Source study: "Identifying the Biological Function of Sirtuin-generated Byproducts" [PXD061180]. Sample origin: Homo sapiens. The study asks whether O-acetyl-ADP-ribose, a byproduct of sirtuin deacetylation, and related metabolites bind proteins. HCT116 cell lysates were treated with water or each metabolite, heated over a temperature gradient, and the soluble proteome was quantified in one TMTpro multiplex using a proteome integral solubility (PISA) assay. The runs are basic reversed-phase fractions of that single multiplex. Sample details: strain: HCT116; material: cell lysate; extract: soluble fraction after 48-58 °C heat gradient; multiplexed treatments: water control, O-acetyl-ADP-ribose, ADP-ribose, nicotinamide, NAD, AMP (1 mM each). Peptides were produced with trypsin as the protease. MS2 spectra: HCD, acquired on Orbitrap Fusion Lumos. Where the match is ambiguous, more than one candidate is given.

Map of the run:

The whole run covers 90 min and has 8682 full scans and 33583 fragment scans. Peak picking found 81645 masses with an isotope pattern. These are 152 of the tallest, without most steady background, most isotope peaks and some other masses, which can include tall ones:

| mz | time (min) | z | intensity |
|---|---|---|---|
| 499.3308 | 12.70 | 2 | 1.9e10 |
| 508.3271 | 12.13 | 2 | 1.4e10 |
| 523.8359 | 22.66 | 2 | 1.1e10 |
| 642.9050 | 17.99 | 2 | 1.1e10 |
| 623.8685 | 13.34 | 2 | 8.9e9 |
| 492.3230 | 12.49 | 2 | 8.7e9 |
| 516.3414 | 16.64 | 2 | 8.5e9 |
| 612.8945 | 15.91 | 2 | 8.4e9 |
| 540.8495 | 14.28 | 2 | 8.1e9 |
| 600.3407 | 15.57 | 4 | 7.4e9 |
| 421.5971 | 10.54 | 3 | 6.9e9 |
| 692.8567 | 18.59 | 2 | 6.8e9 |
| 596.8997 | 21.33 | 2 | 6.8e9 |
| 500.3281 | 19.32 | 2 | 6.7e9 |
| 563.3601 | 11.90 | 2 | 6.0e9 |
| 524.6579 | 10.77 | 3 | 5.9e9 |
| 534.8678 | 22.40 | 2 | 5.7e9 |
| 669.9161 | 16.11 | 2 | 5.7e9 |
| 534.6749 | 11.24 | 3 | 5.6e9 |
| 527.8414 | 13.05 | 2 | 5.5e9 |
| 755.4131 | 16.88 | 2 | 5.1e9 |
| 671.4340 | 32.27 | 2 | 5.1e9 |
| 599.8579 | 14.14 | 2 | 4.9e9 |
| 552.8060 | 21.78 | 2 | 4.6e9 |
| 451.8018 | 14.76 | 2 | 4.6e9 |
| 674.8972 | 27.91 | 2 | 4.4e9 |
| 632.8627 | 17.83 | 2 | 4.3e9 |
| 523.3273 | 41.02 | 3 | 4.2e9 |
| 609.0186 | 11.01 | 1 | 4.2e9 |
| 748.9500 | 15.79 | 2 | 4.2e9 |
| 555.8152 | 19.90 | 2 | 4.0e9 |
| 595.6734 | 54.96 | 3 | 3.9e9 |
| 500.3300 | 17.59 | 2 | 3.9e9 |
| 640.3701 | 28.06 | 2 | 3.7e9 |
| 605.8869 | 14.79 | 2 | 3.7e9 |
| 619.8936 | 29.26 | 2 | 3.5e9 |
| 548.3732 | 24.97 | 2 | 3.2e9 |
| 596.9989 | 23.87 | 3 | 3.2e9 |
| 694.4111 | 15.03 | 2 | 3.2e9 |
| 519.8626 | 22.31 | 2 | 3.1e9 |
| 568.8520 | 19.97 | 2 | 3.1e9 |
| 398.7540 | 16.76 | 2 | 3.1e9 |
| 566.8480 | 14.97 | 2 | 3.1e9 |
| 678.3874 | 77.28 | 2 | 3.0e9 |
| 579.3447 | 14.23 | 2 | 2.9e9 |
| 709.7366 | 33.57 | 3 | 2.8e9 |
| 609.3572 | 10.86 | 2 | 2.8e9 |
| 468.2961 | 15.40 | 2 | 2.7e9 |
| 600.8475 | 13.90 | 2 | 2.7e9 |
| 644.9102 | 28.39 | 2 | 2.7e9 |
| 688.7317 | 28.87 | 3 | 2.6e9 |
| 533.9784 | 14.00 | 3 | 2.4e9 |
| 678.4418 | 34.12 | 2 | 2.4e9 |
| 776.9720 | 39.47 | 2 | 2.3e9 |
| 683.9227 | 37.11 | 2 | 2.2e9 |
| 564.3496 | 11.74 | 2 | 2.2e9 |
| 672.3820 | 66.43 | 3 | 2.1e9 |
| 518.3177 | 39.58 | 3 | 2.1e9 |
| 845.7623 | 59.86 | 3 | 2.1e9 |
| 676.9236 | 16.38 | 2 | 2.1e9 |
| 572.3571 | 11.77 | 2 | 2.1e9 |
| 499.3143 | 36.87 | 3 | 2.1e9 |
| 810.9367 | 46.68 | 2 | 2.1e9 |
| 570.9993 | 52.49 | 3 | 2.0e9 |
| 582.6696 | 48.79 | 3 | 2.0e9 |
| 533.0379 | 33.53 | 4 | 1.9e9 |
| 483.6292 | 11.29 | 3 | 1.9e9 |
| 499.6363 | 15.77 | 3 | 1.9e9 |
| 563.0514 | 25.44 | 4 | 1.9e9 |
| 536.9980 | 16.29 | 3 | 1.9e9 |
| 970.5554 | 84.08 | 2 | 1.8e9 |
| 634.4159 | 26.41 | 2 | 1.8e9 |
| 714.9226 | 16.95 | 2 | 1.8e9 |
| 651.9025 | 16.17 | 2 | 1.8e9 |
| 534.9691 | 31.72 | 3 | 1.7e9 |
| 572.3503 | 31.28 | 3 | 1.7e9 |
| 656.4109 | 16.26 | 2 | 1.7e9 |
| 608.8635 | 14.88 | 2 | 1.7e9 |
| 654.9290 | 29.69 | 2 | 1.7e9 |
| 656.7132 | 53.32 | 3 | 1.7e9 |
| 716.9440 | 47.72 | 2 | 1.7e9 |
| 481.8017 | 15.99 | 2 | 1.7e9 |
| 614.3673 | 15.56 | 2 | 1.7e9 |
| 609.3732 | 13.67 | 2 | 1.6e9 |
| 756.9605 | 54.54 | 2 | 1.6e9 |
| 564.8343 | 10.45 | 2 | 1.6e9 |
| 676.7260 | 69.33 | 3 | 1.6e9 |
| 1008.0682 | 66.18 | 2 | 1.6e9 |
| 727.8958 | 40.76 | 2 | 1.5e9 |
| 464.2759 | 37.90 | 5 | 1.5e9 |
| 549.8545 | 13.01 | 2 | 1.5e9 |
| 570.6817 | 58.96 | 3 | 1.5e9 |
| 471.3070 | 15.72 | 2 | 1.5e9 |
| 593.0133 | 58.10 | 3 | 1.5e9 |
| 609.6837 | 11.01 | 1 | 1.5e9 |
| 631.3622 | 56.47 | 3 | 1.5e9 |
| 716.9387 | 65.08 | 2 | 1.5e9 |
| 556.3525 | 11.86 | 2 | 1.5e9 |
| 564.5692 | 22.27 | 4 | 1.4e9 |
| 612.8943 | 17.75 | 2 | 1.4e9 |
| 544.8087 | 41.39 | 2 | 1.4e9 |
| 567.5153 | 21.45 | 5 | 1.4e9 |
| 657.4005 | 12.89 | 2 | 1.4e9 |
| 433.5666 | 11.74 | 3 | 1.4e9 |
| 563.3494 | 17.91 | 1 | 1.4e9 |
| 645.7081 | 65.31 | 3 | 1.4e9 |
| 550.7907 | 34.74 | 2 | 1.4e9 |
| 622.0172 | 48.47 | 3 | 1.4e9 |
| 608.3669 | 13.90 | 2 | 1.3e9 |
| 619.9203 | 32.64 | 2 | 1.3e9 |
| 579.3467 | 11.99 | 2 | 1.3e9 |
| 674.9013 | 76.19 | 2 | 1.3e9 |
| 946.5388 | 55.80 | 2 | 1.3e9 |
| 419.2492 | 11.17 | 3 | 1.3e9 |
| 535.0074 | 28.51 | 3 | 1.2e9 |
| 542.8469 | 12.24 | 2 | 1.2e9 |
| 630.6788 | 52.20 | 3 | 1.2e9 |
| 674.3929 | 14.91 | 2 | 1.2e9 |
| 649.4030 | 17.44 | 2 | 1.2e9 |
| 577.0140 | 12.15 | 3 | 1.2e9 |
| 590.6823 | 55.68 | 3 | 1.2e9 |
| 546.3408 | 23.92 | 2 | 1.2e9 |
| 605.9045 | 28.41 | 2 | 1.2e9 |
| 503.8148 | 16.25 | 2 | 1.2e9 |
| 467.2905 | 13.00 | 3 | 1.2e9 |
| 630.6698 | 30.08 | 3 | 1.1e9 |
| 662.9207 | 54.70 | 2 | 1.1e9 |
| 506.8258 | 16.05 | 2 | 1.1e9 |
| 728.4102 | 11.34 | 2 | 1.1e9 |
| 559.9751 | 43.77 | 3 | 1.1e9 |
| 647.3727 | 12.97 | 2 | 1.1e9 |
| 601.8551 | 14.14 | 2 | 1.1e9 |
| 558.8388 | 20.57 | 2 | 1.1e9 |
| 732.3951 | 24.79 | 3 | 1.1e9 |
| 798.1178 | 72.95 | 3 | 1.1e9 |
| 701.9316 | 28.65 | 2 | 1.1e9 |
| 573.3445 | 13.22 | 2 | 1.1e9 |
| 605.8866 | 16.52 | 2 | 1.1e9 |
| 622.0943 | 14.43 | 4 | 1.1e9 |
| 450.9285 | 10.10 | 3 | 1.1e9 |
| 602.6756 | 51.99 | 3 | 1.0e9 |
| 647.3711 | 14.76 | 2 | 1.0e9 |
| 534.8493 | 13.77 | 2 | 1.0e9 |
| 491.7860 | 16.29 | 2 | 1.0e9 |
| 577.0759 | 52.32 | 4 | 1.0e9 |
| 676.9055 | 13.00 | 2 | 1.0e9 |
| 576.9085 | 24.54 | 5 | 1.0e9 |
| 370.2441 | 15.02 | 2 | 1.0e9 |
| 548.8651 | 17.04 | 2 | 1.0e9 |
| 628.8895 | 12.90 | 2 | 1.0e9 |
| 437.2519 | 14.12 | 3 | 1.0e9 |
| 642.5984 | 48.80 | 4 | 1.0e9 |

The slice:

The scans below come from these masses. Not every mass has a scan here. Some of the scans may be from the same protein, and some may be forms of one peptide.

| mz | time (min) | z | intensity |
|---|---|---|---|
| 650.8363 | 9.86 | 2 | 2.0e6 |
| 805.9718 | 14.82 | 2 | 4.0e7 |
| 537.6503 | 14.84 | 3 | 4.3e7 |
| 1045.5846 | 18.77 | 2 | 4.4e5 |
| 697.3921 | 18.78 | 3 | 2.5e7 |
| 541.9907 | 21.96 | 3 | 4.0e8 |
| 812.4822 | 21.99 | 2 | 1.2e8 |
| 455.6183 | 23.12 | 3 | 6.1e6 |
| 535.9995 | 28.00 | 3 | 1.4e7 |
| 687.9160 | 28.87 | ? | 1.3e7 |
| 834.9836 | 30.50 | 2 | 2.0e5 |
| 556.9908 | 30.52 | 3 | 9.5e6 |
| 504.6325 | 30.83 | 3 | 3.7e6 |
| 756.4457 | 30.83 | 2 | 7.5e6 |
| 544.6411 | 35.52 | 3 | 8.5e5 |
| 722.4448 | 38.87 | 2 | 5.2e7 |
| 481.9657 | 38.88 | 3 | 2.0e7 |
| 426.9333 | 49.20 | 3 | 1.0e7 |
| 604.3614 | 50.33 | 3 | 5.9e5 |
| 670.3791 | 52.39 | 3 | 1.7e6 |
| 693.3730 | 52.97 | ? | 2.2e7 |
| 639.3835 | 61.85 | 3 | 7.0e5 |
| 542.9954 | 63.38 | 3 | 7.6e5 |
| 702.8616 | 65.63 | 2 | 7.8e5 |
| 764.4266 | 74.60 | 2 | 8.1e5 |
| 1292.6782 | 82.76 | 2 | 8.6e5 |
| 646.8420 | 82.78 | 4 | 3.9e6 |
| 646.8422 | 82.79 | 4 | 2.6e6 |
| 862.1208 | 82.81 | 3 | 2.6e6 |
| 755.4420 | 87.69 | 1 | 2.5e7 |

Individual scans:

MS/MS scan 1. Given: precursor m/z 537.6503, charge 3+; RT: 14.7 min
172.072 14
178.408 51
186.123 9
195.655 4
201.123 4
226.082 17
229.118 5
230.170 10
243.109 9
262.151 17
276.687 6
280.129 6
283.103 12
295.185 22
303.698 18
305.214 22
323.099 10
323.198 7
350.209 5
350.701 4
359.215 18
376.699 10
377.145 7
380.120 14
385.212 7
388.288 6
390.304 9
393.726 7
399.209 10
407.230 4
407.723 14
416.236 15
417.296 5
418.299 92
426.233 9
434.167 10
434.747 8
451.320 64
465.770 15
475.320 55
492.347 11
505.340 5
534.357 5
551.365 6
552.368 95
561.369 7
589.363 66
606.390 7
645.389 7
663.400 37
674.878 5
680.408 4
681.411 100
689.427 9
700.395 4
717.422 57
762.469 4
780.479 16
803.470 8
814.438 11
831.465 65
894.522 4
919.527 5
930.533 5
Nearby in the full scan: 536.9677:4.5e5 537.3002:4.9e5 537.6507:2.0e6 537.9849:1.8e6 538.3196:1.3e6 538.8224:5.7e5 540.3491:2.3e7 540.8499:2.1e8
Interpretation: (tmtpro)-LGNQNVETK(tmtpro)
Probability: 99%
Protein: m-AAA protease-interacting protein 1, mitochondrial (MAIP1, Q8WWC4)
Fragment annotation: y3 (681.411); y2 (552.368); b1 (418.299); b3 (589.363); b5 (831.465); y1 (451.320); b4 (717.422); b2 (475.320); y3-H2O (663.400); cleaved tag (305.214); y4 (780.479); internal GN (172.072); b5-NH3 (814.438); a1 (390.304); internal NQ (243.109); a4 (689.427); a5 (803.470); a3 (561.369); y2²⁺ (276.687); b6 (930.533); internal VE (229.118); y2-H2O (534.357); internal VE-CO (201.123); b4-NH3 (700.395); y5 (894.522); y4-H2O (762.469)

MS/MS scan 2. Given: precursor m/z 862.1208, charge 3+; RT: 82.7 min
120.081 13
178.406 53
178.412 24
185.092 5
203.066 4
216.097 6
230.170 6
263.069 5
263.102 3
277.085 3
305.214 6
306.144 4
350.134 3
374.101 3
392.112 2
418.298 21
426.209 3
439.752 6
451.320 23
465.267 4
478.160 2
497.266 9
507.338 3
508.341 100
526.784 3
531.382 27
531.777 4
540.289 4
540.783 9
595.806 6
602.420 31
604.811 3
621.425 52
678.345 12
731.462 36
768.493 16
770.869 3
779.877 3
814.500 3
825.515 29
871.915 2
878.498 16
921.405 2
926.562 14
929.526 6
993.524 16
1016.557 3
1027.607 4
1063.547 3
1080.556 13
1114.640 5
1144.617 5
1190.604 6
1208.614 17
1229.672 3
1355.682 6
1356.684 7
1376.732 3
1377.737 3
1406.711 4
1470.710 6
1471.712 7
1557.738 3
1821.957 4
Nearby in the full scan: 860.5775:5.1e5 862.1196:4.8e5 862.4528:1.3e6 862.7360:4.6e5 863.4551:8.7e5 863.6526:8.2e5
Interpretation: (tmtpro)-LLAEM(ox)DSQFDSTTGFLGK(tmtpro)
Probability: 99%
Protein: BET1 homolog (BET1, O15155)
Fragment annotation: y2 (508.341); y3 (621.425); b4 (731.462); b3 (602.420); y5 (825.515); b2 (531.382); y1 (451.320); b1 (418.298); b8 (1208.614); y4 (768.493); b6 (993.524); b5 (878.498); y6 (926.562); immonium F (120.081); b7 (1080.556); b9 iso1 (1356.684); b10 iso1 (1471.712); b6-CH4SO (929.526); b9 (1355.682); cleaved tag (305.214); b8-H2O (1190.604); b10 (1470.710); internal SQ (216.097); y8 (1114.640); b8-CH4SO (1144.617); internal M(ox)D (263.069); b10-CH4SO (1406.711); internal TGF (306.144); internal DS (203.066); y7 (1027.607); b7-CH4SO (1016.557); b5-CH4SO (814.500); y10 iso1 (1377.737); internal FD (263.102); internal EM(ox)D-H2O (374.101); y9 (1229.672); internal FDS (350.134); y10 (1376.732); internal EM(ox) (277.085); b11 (1557.738); internal M(ox)DSQ (478.160); internal EM(ox)D (392.112)

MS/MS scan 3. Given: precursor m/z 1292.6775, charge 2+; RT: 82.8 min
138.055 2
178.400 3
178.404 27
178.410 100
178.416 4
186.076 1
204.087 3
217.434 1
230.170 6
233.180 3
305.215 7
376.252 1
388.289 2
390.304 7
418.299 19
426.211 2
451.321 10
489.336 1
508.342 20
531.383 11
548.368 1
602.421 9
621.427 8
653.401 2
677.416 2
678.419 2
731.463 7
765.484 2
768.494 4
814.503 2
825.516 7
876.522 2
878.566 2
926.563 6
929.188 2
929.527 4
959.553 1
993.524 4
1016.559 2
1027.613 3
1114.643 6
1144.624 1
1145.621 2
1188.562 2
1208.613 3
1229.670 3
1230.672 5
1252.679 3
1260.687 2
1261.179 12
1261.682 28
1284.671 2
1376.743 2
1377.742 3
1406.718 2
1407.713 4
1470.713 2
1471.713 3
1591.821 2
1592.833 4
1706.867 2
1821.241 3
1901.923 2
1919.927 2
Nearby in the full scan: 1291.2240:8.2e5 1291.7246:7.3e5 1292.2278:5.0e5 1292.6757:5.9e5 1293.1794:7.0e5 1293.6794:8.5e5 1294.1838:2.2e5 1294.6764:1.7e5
Same neutral mass as scan 2, at another charge and at about the same time. Shared peaks include scan 2's y3, y4, y5, y6, y7, y8, y9 and y10.
Interpretation: (tmtpro)-LLAEM(ox)DSQFDSTTGFLGK(tmtpro)
Probability: 99%
Protein: BET1 homolog (BET1, O15155)
Fragment annotation: y2 (508.342); b1 (418.299); b2 (531.383); y1 (451.321); b3 (602.421); y3 (621.427); b4 (731.463); a1 (390.304); cleaved tag (305.215); y5 (825.516); y6 (926.563); y8 (1114.643); y9 iso1 (1230.672); b6-CH4SO (929.527); b6 (993.524); y4 (768.494); b8 (1208.613); y9 (1229.670); y10 iso1 (1377.742); b10 iso1 (1471.713); y7 (1027.613); y10 (1376.743); y13 (1706.867); b10-CH4SO (1406.718); b7-CH4SO (1016.559); p-CH4SO²⁺ (1260.687); b10 (1470.713); b8-CH4SO iso1 (1145.621); b5-CH4SO (814.503); y12 (1591.821); b8-CH4SO (1144.624)

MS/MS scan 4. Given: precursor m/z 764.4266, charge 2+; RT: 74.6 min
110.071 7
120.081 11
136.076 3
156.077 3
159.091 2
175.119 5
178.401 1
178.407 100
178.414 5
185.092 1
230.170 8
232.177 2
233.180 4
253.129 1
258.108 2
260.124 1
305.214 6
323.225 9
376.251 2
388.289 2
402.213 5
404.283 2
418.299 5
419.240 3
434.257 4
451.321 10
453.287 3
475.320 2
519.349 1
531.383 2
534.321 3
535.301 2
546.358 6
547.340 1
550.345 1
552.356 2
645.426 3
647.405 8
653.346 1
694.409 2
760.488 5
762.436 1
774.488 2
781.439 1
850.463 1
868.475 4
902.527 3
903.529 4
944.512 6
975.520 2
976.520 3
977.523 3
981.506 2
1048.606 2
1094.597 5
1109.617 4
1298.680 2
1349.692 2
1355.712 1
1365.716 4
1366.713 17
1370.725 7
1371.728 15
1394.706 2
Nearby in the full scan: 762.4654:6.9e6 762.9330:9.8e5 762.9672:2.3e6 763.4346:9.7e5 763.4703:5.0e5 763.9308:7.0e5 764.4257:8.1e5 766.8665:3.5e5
Interpretation: (tmtpro)-EIFSSLQPFR
Probability: 85%
Protein: Protein PRRC2B (PRRC2B, Q5JSZ5)
Fragment annotation: immonium F (120.081); cleaved tag (305.214); y3-NH3 (402.213); y1 (175.119); y9 (1094.597); b1 (434.257); b7 (1109.617); b5 (868.475); y3 (419.240); b3 (694.409); y8 (981.506); b5-H2O (850.463); b2 (547.340); b4 (781.439); a2 (519.349)

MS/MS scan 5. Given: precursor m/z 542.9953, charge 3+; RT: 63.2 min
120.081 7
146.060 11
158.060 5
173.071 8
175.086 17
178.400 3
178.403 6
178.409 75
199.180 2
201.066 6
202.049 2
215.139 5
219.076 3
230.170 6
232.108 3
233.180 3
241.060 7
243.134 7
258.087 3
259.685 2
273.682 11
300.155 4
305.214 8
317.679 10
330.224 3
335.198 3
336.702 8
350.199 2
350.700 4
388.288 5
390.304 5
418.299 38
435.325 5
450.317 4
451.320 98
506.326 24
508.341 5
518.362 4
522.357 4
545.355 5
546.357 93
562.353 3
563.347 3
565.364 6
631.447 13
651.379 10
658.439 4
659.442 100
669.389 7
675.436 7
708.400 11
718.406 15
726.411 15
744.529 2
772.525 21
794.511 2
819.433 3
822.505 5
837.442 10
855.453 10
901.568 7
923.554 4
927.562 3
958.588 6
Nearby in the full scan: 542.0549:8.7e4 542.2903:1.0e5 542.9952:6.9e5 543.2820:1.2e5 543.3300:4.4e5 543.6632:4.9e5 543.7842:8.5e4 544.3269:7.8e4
Interpretation: (tmtpro)-IQILEGW(diox)K(tmtpro)
Probability: 90%
Protein: NAD(P)H dehydrogenase [quinone] 1 (NQO1, P15559)
Fragment annotation: b3 (659.442); y1 (451.320); b2 (546.357); b1 (418.299); b4 (772.525); y3 (726.411); a3 (631.447); y3-H2O (708.400); y4-H2O (837.442); y2-H2O (651.379); y4 (855.453); cleaved tag (305.214); internal LE (243.134); b5 (901.568); y2 (669.389); b6 (958.588); internal LE-CO (215.139); a1 (390.304); internal LEG (300.155); a2 (518.362); y2²⁺ (335.198); a4 (744.529)

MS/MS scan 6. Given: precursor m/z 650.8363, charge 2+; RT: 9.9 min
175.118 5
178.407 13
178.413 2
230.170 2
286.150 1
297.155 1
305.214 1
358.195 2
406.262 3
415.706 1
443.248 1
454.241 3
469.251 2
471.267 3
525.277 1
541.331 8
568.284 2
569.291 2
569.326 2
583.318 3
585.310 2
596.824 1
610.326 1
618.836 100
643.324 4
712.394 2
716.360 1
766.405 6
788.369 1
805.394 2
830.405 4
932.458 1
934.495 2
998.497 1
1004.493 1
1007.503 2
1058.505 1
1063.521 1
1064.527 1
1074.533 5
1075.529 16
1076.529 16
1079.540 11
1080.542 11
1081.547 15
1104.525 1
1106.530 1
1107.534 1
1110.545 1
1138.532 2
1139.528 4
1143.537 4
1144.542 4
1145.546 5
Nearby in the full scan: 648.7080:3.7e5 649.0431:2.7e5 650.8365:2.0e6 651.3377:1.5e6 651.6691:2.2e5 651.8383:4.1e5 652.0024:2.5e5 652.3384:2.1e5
Interpretation: not identified

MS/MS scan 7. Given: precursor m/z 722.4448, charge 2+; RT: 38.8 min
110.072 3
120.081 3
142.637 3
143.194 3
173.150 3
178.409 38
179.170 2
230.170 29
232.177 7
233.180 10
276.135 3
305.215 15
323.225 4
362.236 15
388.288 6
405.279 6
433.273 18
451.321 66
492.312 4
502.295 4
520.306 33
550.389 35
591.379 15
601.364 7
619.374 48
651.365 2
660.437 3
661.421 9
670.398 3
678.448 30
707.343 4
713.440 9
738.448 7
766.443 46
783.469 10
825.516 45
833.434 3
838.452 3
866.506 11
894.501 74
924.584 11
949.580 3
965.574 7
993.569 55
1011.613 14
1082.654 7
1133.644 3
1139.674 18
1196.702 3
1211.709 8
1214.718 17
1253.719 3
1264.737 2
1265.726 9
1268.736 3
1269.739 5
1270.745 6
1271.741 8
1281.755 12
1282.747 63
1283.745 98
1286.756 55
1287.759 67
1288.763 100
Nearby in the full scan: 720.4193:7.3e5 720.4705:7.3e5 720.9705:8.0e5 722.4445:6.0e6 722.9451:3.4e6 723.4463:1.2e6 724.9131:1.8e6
Interpretation: (tmtpro)-GASVFQVK(tmtpro)
Probability: 99%
Protein: m-AAA protease-interacting protein 1, mitochondrial (MAIP1, Q8WWC4)
Fragment annotation: b6 (894.501); y1 (451.321); b7 (993.569); b4 (619.374); b5 (766.443); y4 (825.516); y2 (550.389); b3 (520.306); y3 (678.448); b2 (433.273); cleaved tag (305.215); b1 (362.236); a4 (591.379); y6 (1011.613); a6 (866.506); y5 (924.584); p-H2O²⁺ (713.440); y3-NH3 (661.421); y7 (1082.654); b4-H2O (601.364); a7 (965.574); a5 (738.448); a2 (405.279); a3 (492.312); b3-H2O (502.295); immonium F (120.081); internal FQ (276.135); y3-H2O (660.437)

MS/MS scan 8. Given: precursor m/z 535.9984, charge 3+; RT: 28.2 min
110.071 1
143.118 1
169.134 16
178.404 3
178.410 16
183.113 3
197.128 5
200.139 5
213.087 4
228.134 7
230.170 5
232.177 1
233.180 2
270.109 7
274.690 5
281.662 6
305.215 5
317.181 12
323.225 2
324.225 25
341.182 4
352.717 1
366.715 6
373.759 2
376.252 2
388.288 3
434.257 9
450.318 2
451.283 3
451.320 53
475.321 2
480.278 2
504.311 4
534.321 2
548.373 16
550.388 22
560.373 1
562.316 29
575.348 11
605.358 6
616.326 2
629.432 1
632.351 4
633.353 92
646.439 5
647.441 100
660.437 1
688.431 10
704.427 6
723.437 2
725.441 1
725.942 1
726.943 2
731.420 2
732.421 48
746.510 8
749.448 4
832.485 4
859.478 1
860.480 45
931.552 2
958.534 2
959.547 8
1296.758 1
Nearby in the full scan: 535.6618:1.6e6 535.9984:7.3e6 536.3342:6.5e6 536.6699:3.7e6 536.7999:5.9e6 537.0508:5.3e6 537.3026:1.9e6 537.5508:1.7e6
Interpretation: (tmtpro)-EQAVQVPVK(tmtpro)
Probability: 99%
Protein: Protein PRRC2B (PRRC2B, Q5JSZ5)
Fragment annotation: y3 (647.441); b3 (633.353); y1 (451.320); b4 (732.421); b5 (860.480); b2 (562.316); y3²⁺ (324.225); y2 (550.388); internal VP-CO (169.134); b1 (434.257); b6 (959.547); y4 (746.510); internal VQ (228.134); a3 (605.358); a4 (704.427); cleaved tag (305.215); internal VQ-CO (200.139); internal VP (197.128); a5 (832.485); y4²⁺ (373.759); b3-NH3 (616.326); a2 (534.321); a6 (931.552); y3-H2O (629.432)

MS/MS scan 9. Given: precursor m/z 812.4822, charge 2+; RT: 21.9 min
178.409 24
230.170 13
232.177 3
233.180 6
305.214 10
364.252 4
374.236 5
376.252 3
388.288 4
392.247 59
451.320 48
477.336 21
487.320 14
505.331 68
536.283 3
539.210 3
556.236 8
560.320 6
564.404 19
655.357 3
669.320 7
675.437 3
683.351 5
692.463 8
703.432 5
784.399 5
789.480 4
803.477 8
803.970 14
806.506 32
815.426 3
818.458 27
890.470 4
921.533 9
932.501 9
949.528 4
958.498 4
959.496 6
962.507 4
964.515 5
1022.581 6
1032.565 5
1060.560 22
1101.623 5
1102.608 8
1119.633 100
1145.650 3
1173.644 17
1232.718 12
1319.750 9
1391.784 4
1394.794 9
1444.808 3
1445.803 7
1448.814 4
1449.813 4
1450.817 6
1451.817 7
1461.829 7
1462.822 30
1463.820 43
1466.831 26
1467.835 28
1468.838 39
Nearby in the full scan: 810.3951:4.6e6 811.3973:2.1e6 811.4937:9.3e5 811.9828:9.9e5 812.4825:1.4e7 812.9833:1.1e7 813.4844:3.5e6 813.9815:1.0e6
Interpretation: (tmtpro)-SIPTDNQIK(tmtpro)
Probability: 99%
Protein: NAD(P)H dehydrogenase [quinone] 1 (NQO1, P15559)
Fragment annotation: y7 (1119.633); b2 (505.331); b1 (392.247); y1 (451.320); y4 (806.506); b5 (818.458); b7 (1060.560); a2 (477.336); y2 (564.404); b8 (1173.644); p-NH3²⁺ (803.970); b2-H2O (487.320); y8 (1232.718); cleaved tag (305.214); b6 (932.501); y5 (921.533); p-H2O²⁺ (803.477); y7-NH3 (1102.608); y3 (692.463); internal PTDNQ (556.236); internal PTDNQI (669.320); y6 (1022.581); y7²⁺ (560.320); a7 (1032.565); b4 (703.432); y7-H2O (1101.623); y4-NH3 (789.480); a1 (364.252); a8 (1145.650); y3-NH3 (675.437)

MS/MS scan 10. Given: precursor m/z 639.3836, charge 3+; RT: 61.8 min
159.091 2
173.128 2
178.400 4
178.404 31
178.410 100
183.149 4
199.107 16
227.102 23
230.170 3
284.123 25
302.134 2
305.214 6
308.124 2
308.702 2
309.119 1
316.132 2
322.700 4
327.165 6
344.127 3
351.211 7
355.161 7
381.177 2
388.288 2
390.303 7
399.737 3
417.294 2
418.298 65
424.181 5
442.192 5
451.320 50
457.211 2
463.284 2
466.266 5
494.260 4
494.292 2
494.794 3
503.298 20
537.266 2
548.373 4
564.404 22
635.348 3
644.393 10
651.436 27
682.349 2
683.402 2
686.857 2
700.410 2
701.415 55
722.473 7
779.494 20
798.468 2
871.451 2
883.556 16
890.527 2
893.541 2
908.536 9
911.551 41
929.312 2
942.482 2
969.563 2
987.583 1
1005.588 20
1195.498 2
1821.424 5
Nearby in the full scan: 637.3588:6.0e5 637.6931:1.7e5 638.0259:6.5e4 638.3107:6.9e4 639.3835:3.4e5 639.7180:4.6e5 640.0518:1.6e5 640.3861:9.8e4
Interpretation: (tmtpro)-LPEGPLPEGASLK(tmtpro)
Probability: 99%
Protein: Protein AHNAK2 (AHNAK2, Q8IVF2)
Fragment annotation: b1 (418.298); b4 (701.415); y1 (451.320); b6 (911.551); y3 (651.436); internal PEG (284.123); internal PE (227.102); y2 (564.404); y5 (779.494); y7²⁺ (503.298); y7 (1005.588); internal PE-CO (199.107); a6 (883.556); b3 (644.393); y6 (908.536); internal PEGA (355.161); a1 (390.303); y4 (722.473); cleaved tag (305.214); internal PEGAS (442.192); internal PEGPL (494.260); y7-H2O²⁺ (494.292); b5 (798.468); y6-H2O (890.527); b6-H2O (893.541); internal PEGP (381.177); b4-H2O (683.402); y7-H2O (987.583)

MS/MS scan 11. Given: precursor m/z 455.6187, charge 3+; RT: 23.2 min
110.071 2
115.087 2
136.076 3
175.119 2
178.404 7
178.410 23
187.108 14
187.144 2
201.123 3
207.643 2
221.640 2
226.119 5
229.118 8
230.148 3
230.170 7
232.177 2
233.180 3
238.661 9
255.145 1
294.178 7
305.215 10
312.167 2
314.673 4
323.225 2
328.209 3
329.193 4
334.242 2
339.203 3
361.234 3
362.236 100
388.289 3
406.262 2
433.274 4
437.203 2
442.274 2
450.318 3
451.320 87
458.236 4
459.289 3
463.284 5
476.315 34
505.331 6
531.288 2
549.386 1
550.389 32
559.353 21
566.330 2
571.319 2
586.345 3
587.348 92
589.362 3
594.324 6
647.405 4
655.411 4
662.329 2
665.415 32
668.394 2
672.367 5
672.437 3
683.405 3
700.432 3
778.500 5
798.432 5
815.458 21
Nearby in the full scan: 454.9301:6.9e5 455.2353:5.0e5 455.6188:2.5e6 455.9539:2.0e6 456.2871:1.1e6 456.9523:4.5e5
Interpretation: (tmtpro)-GPQIDVK(tmtpro)
Probability: 50%
Other possibilities: (tmtpro)-GPQLDVK(tmtpro) [50%]
These differ only by I and L, which have the same mass.
Protein: Protein AHNAK2 (AHNAK2, Q8IVF2)
Fragment annotation under the best match: b1 (362.236); b3 (587.348); y1 (451.320); y3 (665.415); y2 (550.389); a3 (559.353); b5 (815.458); cleaved tag (305.215); internal ID (229.118); b5-NH3 (798.432); internal PQ (226.119); y4 (778.500); y3-H2O (647.405); b2 (459.289); b4-NH3 (683.405); a4 (672.437); b4 (700.432); internal ID-CO (201.123); internal PQI (339.203); a1 (334.242)

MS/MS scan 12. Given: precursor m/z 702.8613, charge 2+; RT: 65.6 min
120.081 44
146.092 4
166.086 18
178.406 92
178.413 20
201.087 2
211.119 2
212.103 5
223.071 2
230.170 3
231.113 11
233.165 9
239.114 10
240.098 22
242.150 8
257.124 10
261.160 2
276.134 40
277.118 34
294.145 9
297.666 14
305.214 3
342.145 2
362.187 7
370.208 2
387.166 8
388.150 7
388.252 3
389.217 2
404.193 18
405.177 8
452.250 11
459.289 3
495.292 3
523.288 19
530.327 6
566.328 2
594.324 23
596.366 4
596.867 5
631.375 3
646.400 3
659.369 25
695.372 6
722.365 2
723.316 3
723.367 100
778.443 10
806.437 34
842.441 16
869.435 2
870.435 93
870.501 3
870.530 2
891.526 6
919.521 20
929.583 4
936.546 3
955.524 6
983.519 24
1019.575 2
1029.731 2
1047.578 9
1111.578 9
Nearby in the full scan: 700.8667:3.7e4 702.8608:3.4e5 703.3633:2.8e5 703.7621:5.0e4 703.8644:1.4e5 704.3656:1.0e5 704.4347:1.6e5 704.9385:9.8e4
Interpretation: (tmtpro)-M(ox)AAEFIQQF
Probability: 99%
Protein: Vesicle-fusing ATPase (NSF, P46459)
Fragment annotation: b4 (723.367); b5 (870.435); immonium F (120.081); y2-H2O (276.134); y2-NH3 (277.118); b5-CH4SO (806.437); b4-CH4SO (659.369); b6 (983.519); b3 (594.324); b6-CH4SO (919.521); b2 (523.288); y1 (166.086); y3-H2O (404.193); a5 (842.441); b1 (452.250); internal QQ (257.124); internal FI-CO (233.165); b7-CH4SO (1047.578); b7 (1111.578); y2 (294.145); y3-NH3 (405.177); internal IQ (242.150); a6 (955.524); b3-CH4SO (530.327); a4 (695.372); cleaved tag (305.214); a2 (495.292); b2-CH4SO (459.289); a3 (566.328); internal FIQ (389.217); internal IQQ (370.208); internal FI (261.160); internal AE (201.087)

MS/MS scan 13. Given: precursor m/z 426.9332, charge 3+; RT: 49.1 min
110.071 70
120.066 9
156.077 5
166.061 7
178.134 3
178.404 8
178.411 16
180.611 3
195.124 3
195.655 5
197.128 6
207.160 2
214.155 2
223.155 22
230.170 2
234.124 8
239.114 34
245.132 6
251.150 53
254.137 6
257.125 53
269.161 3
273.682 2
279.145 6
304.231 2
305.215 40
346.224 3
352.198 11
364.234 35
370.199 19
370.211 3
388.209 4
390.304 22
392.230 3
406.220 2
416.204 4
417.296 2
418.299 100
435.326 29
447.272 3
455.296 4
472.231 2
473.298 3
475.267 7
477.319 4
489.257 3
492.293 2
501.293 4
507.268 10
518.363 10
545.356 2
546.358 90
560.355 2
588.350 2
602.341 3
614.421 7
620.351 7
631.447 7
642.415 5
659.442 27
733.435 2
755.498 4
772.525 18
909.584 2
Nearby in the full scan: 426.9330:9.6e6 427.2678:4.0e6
Interpretation: (tmtpro)-LQILHIHT
Probability: 99%
Protein: Vesicle-fusing ATPase (NSF, P46459)
Fragment annotation: b1 (418.299); b2 (546.358); immonium H (110.071); y2 (257.125); internal LH (251.150); cleaved tag (305.215); internal ILH (364.234); y2-H2O (239.114); b3 (659.442); internal LH-CO (223.155); a1 (390.304); b4 (772.525); y3-H2O (352.198); y4 (507.268); a2 (518.363); y1 (120.066); a3 (631.447); y5 (620.351); y4-H2O²⁺ (245.132); y4²⁺ (254.137); b3-NH3 (642.415); b5²⁺ (455.296); b4-NH3 (755.498); internal ILHI (477.319); internal HIH (388.209); internal LHIH (501.293); y3 (370.211); y5-H2O (602.341); y4-H2O (489.257); internal QILH (492.293); y6 (733.435); b5 (909.584)

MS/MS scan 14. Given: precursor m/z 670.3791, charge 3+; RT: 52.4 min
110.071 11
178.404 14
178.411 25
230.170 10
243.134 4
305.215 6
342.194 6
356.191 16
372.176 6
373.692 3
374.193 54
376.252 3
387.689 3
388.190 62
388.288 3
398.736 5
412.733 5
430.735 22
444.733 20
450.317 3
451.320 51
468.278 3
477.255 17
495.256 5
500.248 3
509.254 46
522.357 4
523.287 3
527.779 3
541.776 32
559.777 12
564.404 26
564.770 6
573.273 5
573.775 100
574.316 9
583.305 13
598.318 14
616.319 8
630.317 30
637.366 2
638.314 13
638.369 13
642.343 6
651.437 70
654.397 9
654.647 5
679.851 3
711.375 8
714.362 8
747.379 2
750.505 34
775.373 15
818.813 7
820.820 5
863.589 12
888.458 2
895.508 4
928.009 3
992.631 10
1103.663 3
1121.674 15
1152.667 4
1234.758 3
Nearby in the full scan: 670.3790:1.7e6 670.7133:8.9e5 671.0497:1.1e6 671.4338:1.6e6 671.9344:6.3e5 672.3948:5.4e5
Interpretation: (tmtpro)-AM(ox)DHIEELVSLK(tmtpro)
Probability: 99%
Protein: Vacuolar protein sorting-associated protein 8 homolog (VPS8, Q8N3P4)
Fragment annotation: b7²⁺ (573.775); y3 (651.437); b4²⁺ (388.190); y1 (451.320); b6²⁺ (509.254); y4 (750.505); b8²⁺ (630.317); y2 (564.404); b5²⁺ (444.733); y7 (1121.674); b4 (775.373); b3 (638.314); y5 (863.589); immonium H (110.071); y6 (992.631); b3-CH4SO (574.316); b10-H2O²⁺ (714.362); b4-CH4SO (711.375); internal IEE (372.176); cleaved tag (305.215); b7-H2O²⁺ (564.770); internal IE (243.134); y7-H2O (1103.663); y8 (1234.758); b6-H2O²⁺ (500.248); b9²⁺ (679.851); b1 (376.252); b2 (523.287); a4 (747.379); b5 (888.458)

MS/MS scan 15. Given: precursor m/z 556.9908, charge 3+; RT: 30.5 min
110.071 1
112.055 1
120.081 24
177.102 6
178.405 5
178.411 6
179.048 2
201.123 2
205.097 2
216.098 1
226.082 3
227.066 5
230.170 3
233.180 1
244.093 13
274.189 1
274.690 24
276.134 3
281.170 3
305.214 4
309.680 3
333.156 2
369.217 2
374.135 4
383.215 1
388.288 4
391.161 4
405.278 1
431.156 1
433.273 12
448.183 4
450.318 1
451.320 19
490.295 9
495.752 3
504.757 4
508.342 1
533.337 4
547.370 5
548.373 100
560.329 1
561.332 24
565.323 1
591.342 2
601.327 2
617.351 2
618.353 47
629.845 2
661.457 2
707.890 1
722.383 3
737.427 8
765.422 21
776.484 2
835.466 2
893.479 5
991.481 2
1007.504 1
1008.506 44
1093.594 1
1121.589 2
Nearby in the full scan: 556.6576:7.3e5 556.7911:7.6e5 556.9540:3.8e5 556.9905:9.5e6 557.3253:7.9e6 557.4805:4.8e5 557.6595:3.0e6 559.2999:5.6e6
Interpretation: (tmtpro)-QGAGFQDIPK(tmtpro)
Probability: 99%
Protein: Translin (TSN, Q15631)
Fragment annotation: y2 (548.373); b4 (618.353); b7 (1008.506); immonium F (120.081); b3 (561.332); y2²⁺ (274.690); b5 (765.422); y1 (451.320); internal QD (244.093); b1 (433.273); b2 (490.295); a5 (737.427); internal GF-CO (177.102); b6 (893.479); a3 (533.337); internal FQD (391.161); cleaved tag (305.214); internal GFQD (448.183); internal FQ (276.134); b7-NH3 (991.481); y4 (776.484); b8 (1121.589); internal GF (205.097); y3 (661.457); internal GFQ (333.156); b4-NH3 (601.327); a1 (405.278); a8 (1093.594); internal QD-CO (216.098)

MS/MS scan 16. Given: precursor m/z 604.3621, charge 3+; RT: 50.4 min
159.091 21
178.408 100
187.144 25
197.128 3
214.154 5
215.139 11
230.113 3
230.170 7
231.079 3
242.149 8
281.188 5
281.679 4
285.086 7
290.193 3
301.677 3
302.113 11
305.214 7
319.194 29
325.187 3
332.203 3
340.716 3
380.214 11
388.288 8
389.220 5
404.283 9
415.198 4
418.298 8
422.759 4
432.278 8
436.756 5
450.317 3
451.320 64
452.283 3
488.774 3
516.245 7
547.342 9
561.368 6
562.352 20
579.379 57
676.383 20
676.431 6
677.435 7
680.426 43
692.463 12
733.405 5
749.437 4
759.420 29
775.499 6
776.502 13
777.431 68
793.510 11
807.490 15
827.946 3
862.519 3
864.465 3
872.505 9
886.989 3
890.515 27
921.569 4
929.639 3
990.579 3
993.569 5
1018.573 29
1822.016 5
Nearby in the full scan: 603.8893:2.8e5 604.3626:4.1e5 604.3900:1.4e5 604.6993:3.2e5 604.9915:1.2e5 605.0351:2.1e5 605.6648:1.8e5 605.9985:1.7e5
Interpretation: (tmtpro)-LEETIQITQK(tmtpro)
Probability: 99%
Protein: Vacuolar protein sorting-associated protein 8 homolog (VPS8, Q8N3P4)
Fragment annotation: b4 (777.431); y1 (451.320); y2 (579.379); y3 (680.426); b4-H2O (759.420); b6 (1018.573); b5 (890.515); internal TI-CO (187.144); y2-NH3 (562.352); b3 (676.383); y4 (793.510); internal TI (215.139); b2 (547.342); b5-H2O (872.505); b1 (418.298); internal IQ (242.149); cleaved tag (305.214); y4-H2O (775.499); y2-H2O (561.368); internal IQ-CO (214.154); a4 (749.437); y2-NH3²⁺ (281.679); y5 (921.569); a5 (862.519); a6 (990.579); y5-H2O²⁺ (452.283); internal TQ (230.113); y3²⁺ (340.716); y3-NH3²⁺ (332.203); internal TI-H2O (197.128); y2²⁺ (290.193)

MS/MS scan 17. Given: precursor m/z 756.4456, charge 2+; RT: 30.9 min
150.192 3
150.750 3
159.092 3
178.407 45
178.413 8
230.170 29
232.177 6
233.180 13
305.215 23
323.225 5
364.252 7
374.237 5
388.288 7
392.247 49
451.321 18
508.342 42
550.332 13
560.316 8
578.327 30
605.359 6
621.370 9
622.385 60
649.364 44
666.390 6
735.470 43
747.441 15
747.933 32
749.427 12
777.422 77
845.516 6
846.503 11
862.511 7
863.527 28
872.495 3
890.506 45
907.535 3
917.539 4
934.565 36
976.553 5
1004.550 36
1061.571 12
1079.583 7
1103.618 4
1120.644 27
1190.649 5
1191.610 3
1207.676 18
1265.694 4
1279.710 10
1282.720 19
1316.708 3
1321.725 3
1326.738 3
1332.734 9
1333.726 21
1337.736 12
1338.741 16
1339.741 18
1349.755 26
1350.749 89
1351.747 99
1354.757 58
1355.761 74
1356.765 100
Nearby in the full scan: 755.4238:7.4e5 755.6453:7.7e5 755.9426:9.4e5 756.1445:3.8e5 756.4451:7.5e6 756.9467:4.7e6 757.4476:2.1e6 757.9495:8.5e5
Interpretation: (tmtpro)-SWAQLNGK(tmtpro)
Probability: 99%
Protein: Protein PRRC2B (PRRC2B, Q5JSZ5)
Fragment annotation: b4 (777.422); y3 (622.385); b1 (392.247); b5 (890.506); b3 (649.364); y4 (735.470); y2 (508.342); y6 (934.565); b6 (1004.550); p-NH3²⁺ (747.933); b2 (578.327); y5 (863.527); y7 (1120.644); cleaved tag (305.215); y1 (451.321); p-H2O²⁺ (747.441); a2 (550.332); b7 (1061.571); a4 (749.427); y5-NH3 (846.503); a3 (621.370); b2-H2O (560.316); a5 (862.511); a1 (364.252); y3-NH3 (605.359); a6 (976.553); y6-NH3 (917.539); y7-NH3 (1103.618); immonium W (159.092); b5-H2O (872.495)

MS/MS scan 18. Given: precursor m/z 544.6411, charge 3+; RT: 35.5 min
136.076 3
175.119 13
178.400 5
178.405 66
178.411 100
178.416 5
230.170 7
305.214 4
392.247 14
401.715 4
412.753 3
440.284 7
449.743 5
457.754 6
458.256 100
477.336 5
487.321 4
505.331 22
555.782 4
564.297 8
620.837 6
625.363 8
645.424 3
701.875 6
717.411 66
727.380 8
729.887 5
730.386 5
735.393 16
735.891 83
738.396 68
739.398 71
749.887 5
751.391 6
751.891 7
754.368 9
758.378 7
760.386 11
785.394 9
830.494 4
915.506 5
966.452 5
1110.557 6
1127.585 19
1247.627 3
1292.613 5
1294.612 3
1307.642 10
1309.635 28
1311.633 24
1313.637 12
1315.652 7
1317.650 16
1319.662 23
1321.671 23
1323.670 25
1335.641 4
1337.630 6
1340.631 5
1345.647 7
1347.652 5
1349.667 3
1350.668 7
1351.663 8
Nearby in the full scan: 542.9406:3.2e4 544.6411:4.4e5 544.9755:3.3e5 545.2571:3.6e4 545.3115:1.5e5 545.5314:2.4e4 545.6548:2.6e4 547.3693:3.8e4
Interpretation: not identified

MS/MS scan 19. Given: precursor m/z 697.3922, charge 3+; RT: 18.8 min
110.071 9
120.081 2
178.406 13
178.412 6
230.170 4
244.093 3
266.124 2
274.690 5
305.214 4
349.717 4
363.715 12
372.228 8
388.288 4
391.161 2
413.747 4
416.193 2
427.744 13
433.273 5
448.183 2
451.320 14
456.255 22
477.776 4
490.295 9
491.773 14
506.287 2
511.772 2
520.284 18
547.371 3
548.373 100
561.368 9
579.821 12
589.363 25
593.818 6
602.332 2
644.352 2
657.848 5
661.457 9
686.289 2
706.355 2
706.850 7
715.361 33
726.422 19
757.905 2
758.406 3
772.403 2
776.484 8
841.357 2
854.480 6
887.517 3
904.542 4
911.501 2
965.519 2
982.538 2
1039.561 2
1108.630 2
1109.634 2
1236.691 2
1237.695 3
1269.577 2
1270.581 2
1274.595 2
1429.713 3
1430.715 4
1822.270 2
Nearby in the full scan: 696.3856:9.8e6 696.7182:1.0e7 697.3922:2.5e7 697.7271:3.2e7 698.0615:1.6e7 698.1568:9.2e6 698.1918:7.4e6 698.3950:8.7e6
Compared with scan 15, this peptide measures about 421.20 Da heavier. Shared peaks include scan 15's b1, b2, y1, y2, y2²⁺, y3 and y4. Shifted by that mass: that scan's b3 to 982.538 (b7 here), b4 to 1039.561 (b8 here), b7 to 1429.713 (b11 here).
Interpretation: (tmtpro)-QGVHQGAGFQDIPK(tmtpro)
Probability: 99%
Protein: Translin (TSN, Q15631)
Fragment annotation: y2 (548.373); b11²⁺ (715.361); b3 (589.363); b6²⁺ (456.255); b4 (726.422); b8²⁺ (520.284); y1 (451.320); b7²⁺ (491.773); b5²⁺ (427.744); b4²⁺ (363.715); immonium H (110.071); y3 (661.457); b2 (490.295); a3 (561.368); y4 (776.484); b11-NH3²⁺ (706.850); b9²⁺ (593.818); b5 (854.480); b10²⁺ (657.848); y2²⁺ (274.690); b1 (433.273); b11 iso1 (1430.715); cleaved tag (305.214); y5 (904.542); b11 (1429.713); internal QD (244.093); y5-NH3 (887.517); y9 iso1 (1237.695); b6 (911.501); internal HQ (266.124); y7 iso1 (1109.634); b11-H2O²⁺ (706.355); b8 (1039.561); immonium F (120.081); y9 (1236.691); b7-NH3 (965.519); b7 (982.538); internal GFQD (448.183); y7 (1108.630); internal FQD (391.161); b8-NH3²⁺ (511.772)

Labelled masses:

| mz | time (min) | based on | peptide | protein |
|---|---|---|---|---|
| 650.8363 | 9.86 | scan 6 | no label | - |
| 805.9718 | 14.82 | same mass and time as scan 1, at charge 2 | (tmtpro)-LGNQNVETK(tmtpro) | MAIP1 |
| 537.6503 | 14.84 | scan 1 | (tmtpro)-LGNQNVETK(tmtpro) | MAIP1 |
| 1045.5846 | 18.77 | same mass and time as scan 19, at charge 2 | (tmtpro)-QGVHQGAGFQDIPK(tmtpro) | TSN |
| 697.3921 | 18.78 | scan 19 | (tmtpro)-QGVHQGAGFQDIPK(tmtpro) | TSN |
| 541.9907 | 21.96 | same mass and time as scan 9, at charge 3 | (tmtpro)-SIPTDNQIK(tmtpro) | NQO1 |
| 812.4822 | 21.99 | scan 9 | (tmtpro)-SIPTDNQIK(tmtpro) | NQO1 |
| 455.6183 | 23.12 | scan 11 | (tmtpro)-GPQIDVK(tmtpro) (I or L uncertain) | AHNAK2 |
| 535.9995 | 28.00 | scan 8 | (tmtpro)-EQAVQVPVK(tmtpro) | PRRC2B |
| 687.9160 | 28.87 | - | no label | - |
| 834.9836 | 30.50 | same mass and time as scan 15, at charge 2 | (tmtpro)-QGAGFQDIPK(tmtpro) | TSN |
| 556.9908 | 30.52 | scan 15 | (tmtpro)-QGAGFQDIPK(tmtpro) | TSN |
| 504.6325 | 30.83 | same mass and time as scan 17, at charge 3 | (tmtpro)-SWAQLNGK(tmtpro) | PRRC2B |
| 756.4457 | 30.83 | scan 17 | (tmtpro)-SWAQLNGK(tmtpro) | PRRC2B |
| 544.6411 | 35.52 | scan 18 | no label | - |
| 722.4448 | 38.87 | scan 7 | (tmtpro)-GASVFQVK(tmtpro) | MAIP1 |
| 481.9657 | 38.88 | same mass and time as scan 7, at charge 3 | (tmtpro)-GASVFQVK(tmtpro) | MAIP1 |
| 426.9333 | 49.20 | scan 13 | (tmtpro)-LQILHIHT | NSF |
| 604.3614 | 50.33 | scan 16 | (tmtpro)-LEETIQITQK(tmtpro) | VPS8 |
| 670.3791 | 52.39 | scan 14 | (tmtpro)-AM(ox)DHIEELVSLK(tmtpro) | VPS8 |
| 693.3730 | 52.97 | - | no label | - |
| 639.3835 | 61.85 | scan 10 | (tmtpro)-LPEGPLPEGASLK(tmtpro) | AHNAK2 |
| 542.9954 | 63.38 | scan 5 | (tmtpro)-IQILEGW(diox)K(tmtpro) | NQO1 |
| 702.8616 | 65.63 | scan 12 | (tmtpro)-M(ox)AAEFIQQF | NSF |
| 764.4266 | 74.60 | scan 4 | (tmtpro)-EIFSSLQPFR | PRRC2B |
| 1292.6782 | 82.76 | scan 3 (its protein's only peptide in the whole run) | (tmtpro)-LLAEM(ox)DSQFDSTTGFLGK(tmtpro) | BET1 (rests on one peptide) |
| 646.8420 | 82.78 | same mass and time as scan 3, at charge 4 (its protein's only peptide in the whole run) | (tmtpro)-LLAEM(ox)DSQFDSTTGFLGK(tmtpro) | BET1 (rests on one peptide) |
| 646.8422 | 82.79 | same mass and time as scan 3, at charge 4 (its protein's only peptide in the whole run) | (tmtpro)-LLAEM(ox)DSQFDSTTGFLGK(tmtpro) | BET1 (rests on one peptide) |
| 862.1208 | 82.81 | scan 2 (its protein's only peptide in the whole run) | (tmtpro)-LLAEM(ox)DSQFDSTTGFLGK(tmtpro) | BET1 (rests on one peptide) |
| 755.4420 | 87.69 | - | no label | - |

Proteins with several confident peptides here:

- Scans 1 and 7: 2 peptides of m-AAA protease-interacting protein 1, mitochondrial (MAIP1, Q8WWC4). These scans cover residues 242-258 of its 291 residues.
- Scans 4, 8 and 17: 3 peptides of Protein PRRC2B (PRRC2B, Q5JSZ5). These scans cover residues 143-150, 1582-1590 and 1986-1995 of its 2229 residues.
- Scans 5 and 9: 2 peptides of NAD(P)H dehydrogenase [quinone] 1 (NQO1, P15559). These scans cover residues 202-209 and 263-271 of its 274 residues.
- Scans 10 and 11: 2 peptides of Protein AHNAK2 (AHNAK2, Q8IVF2). These scans cover residues 743-755 and 933-939 of its 5795 residues.
- Scans 12 and 13: 2 peptides of Vesicle-fusing ATPase (NSF, P46459). These scans cover residues 117-125 and 404-411 of its 744 residues.
- Scans 14 and 16: 2 peptides of Vacuolar protein sorting-associated protein 8 homolog (VPS8, Q8N3P4). These scans cover residues 961-972 and 1056-1065 of its 1428 residues.
- Scans 15 and 19: 2 peptides of Translin (TSN, Q15631). These scans cover residues 43-56 of its 228 residues.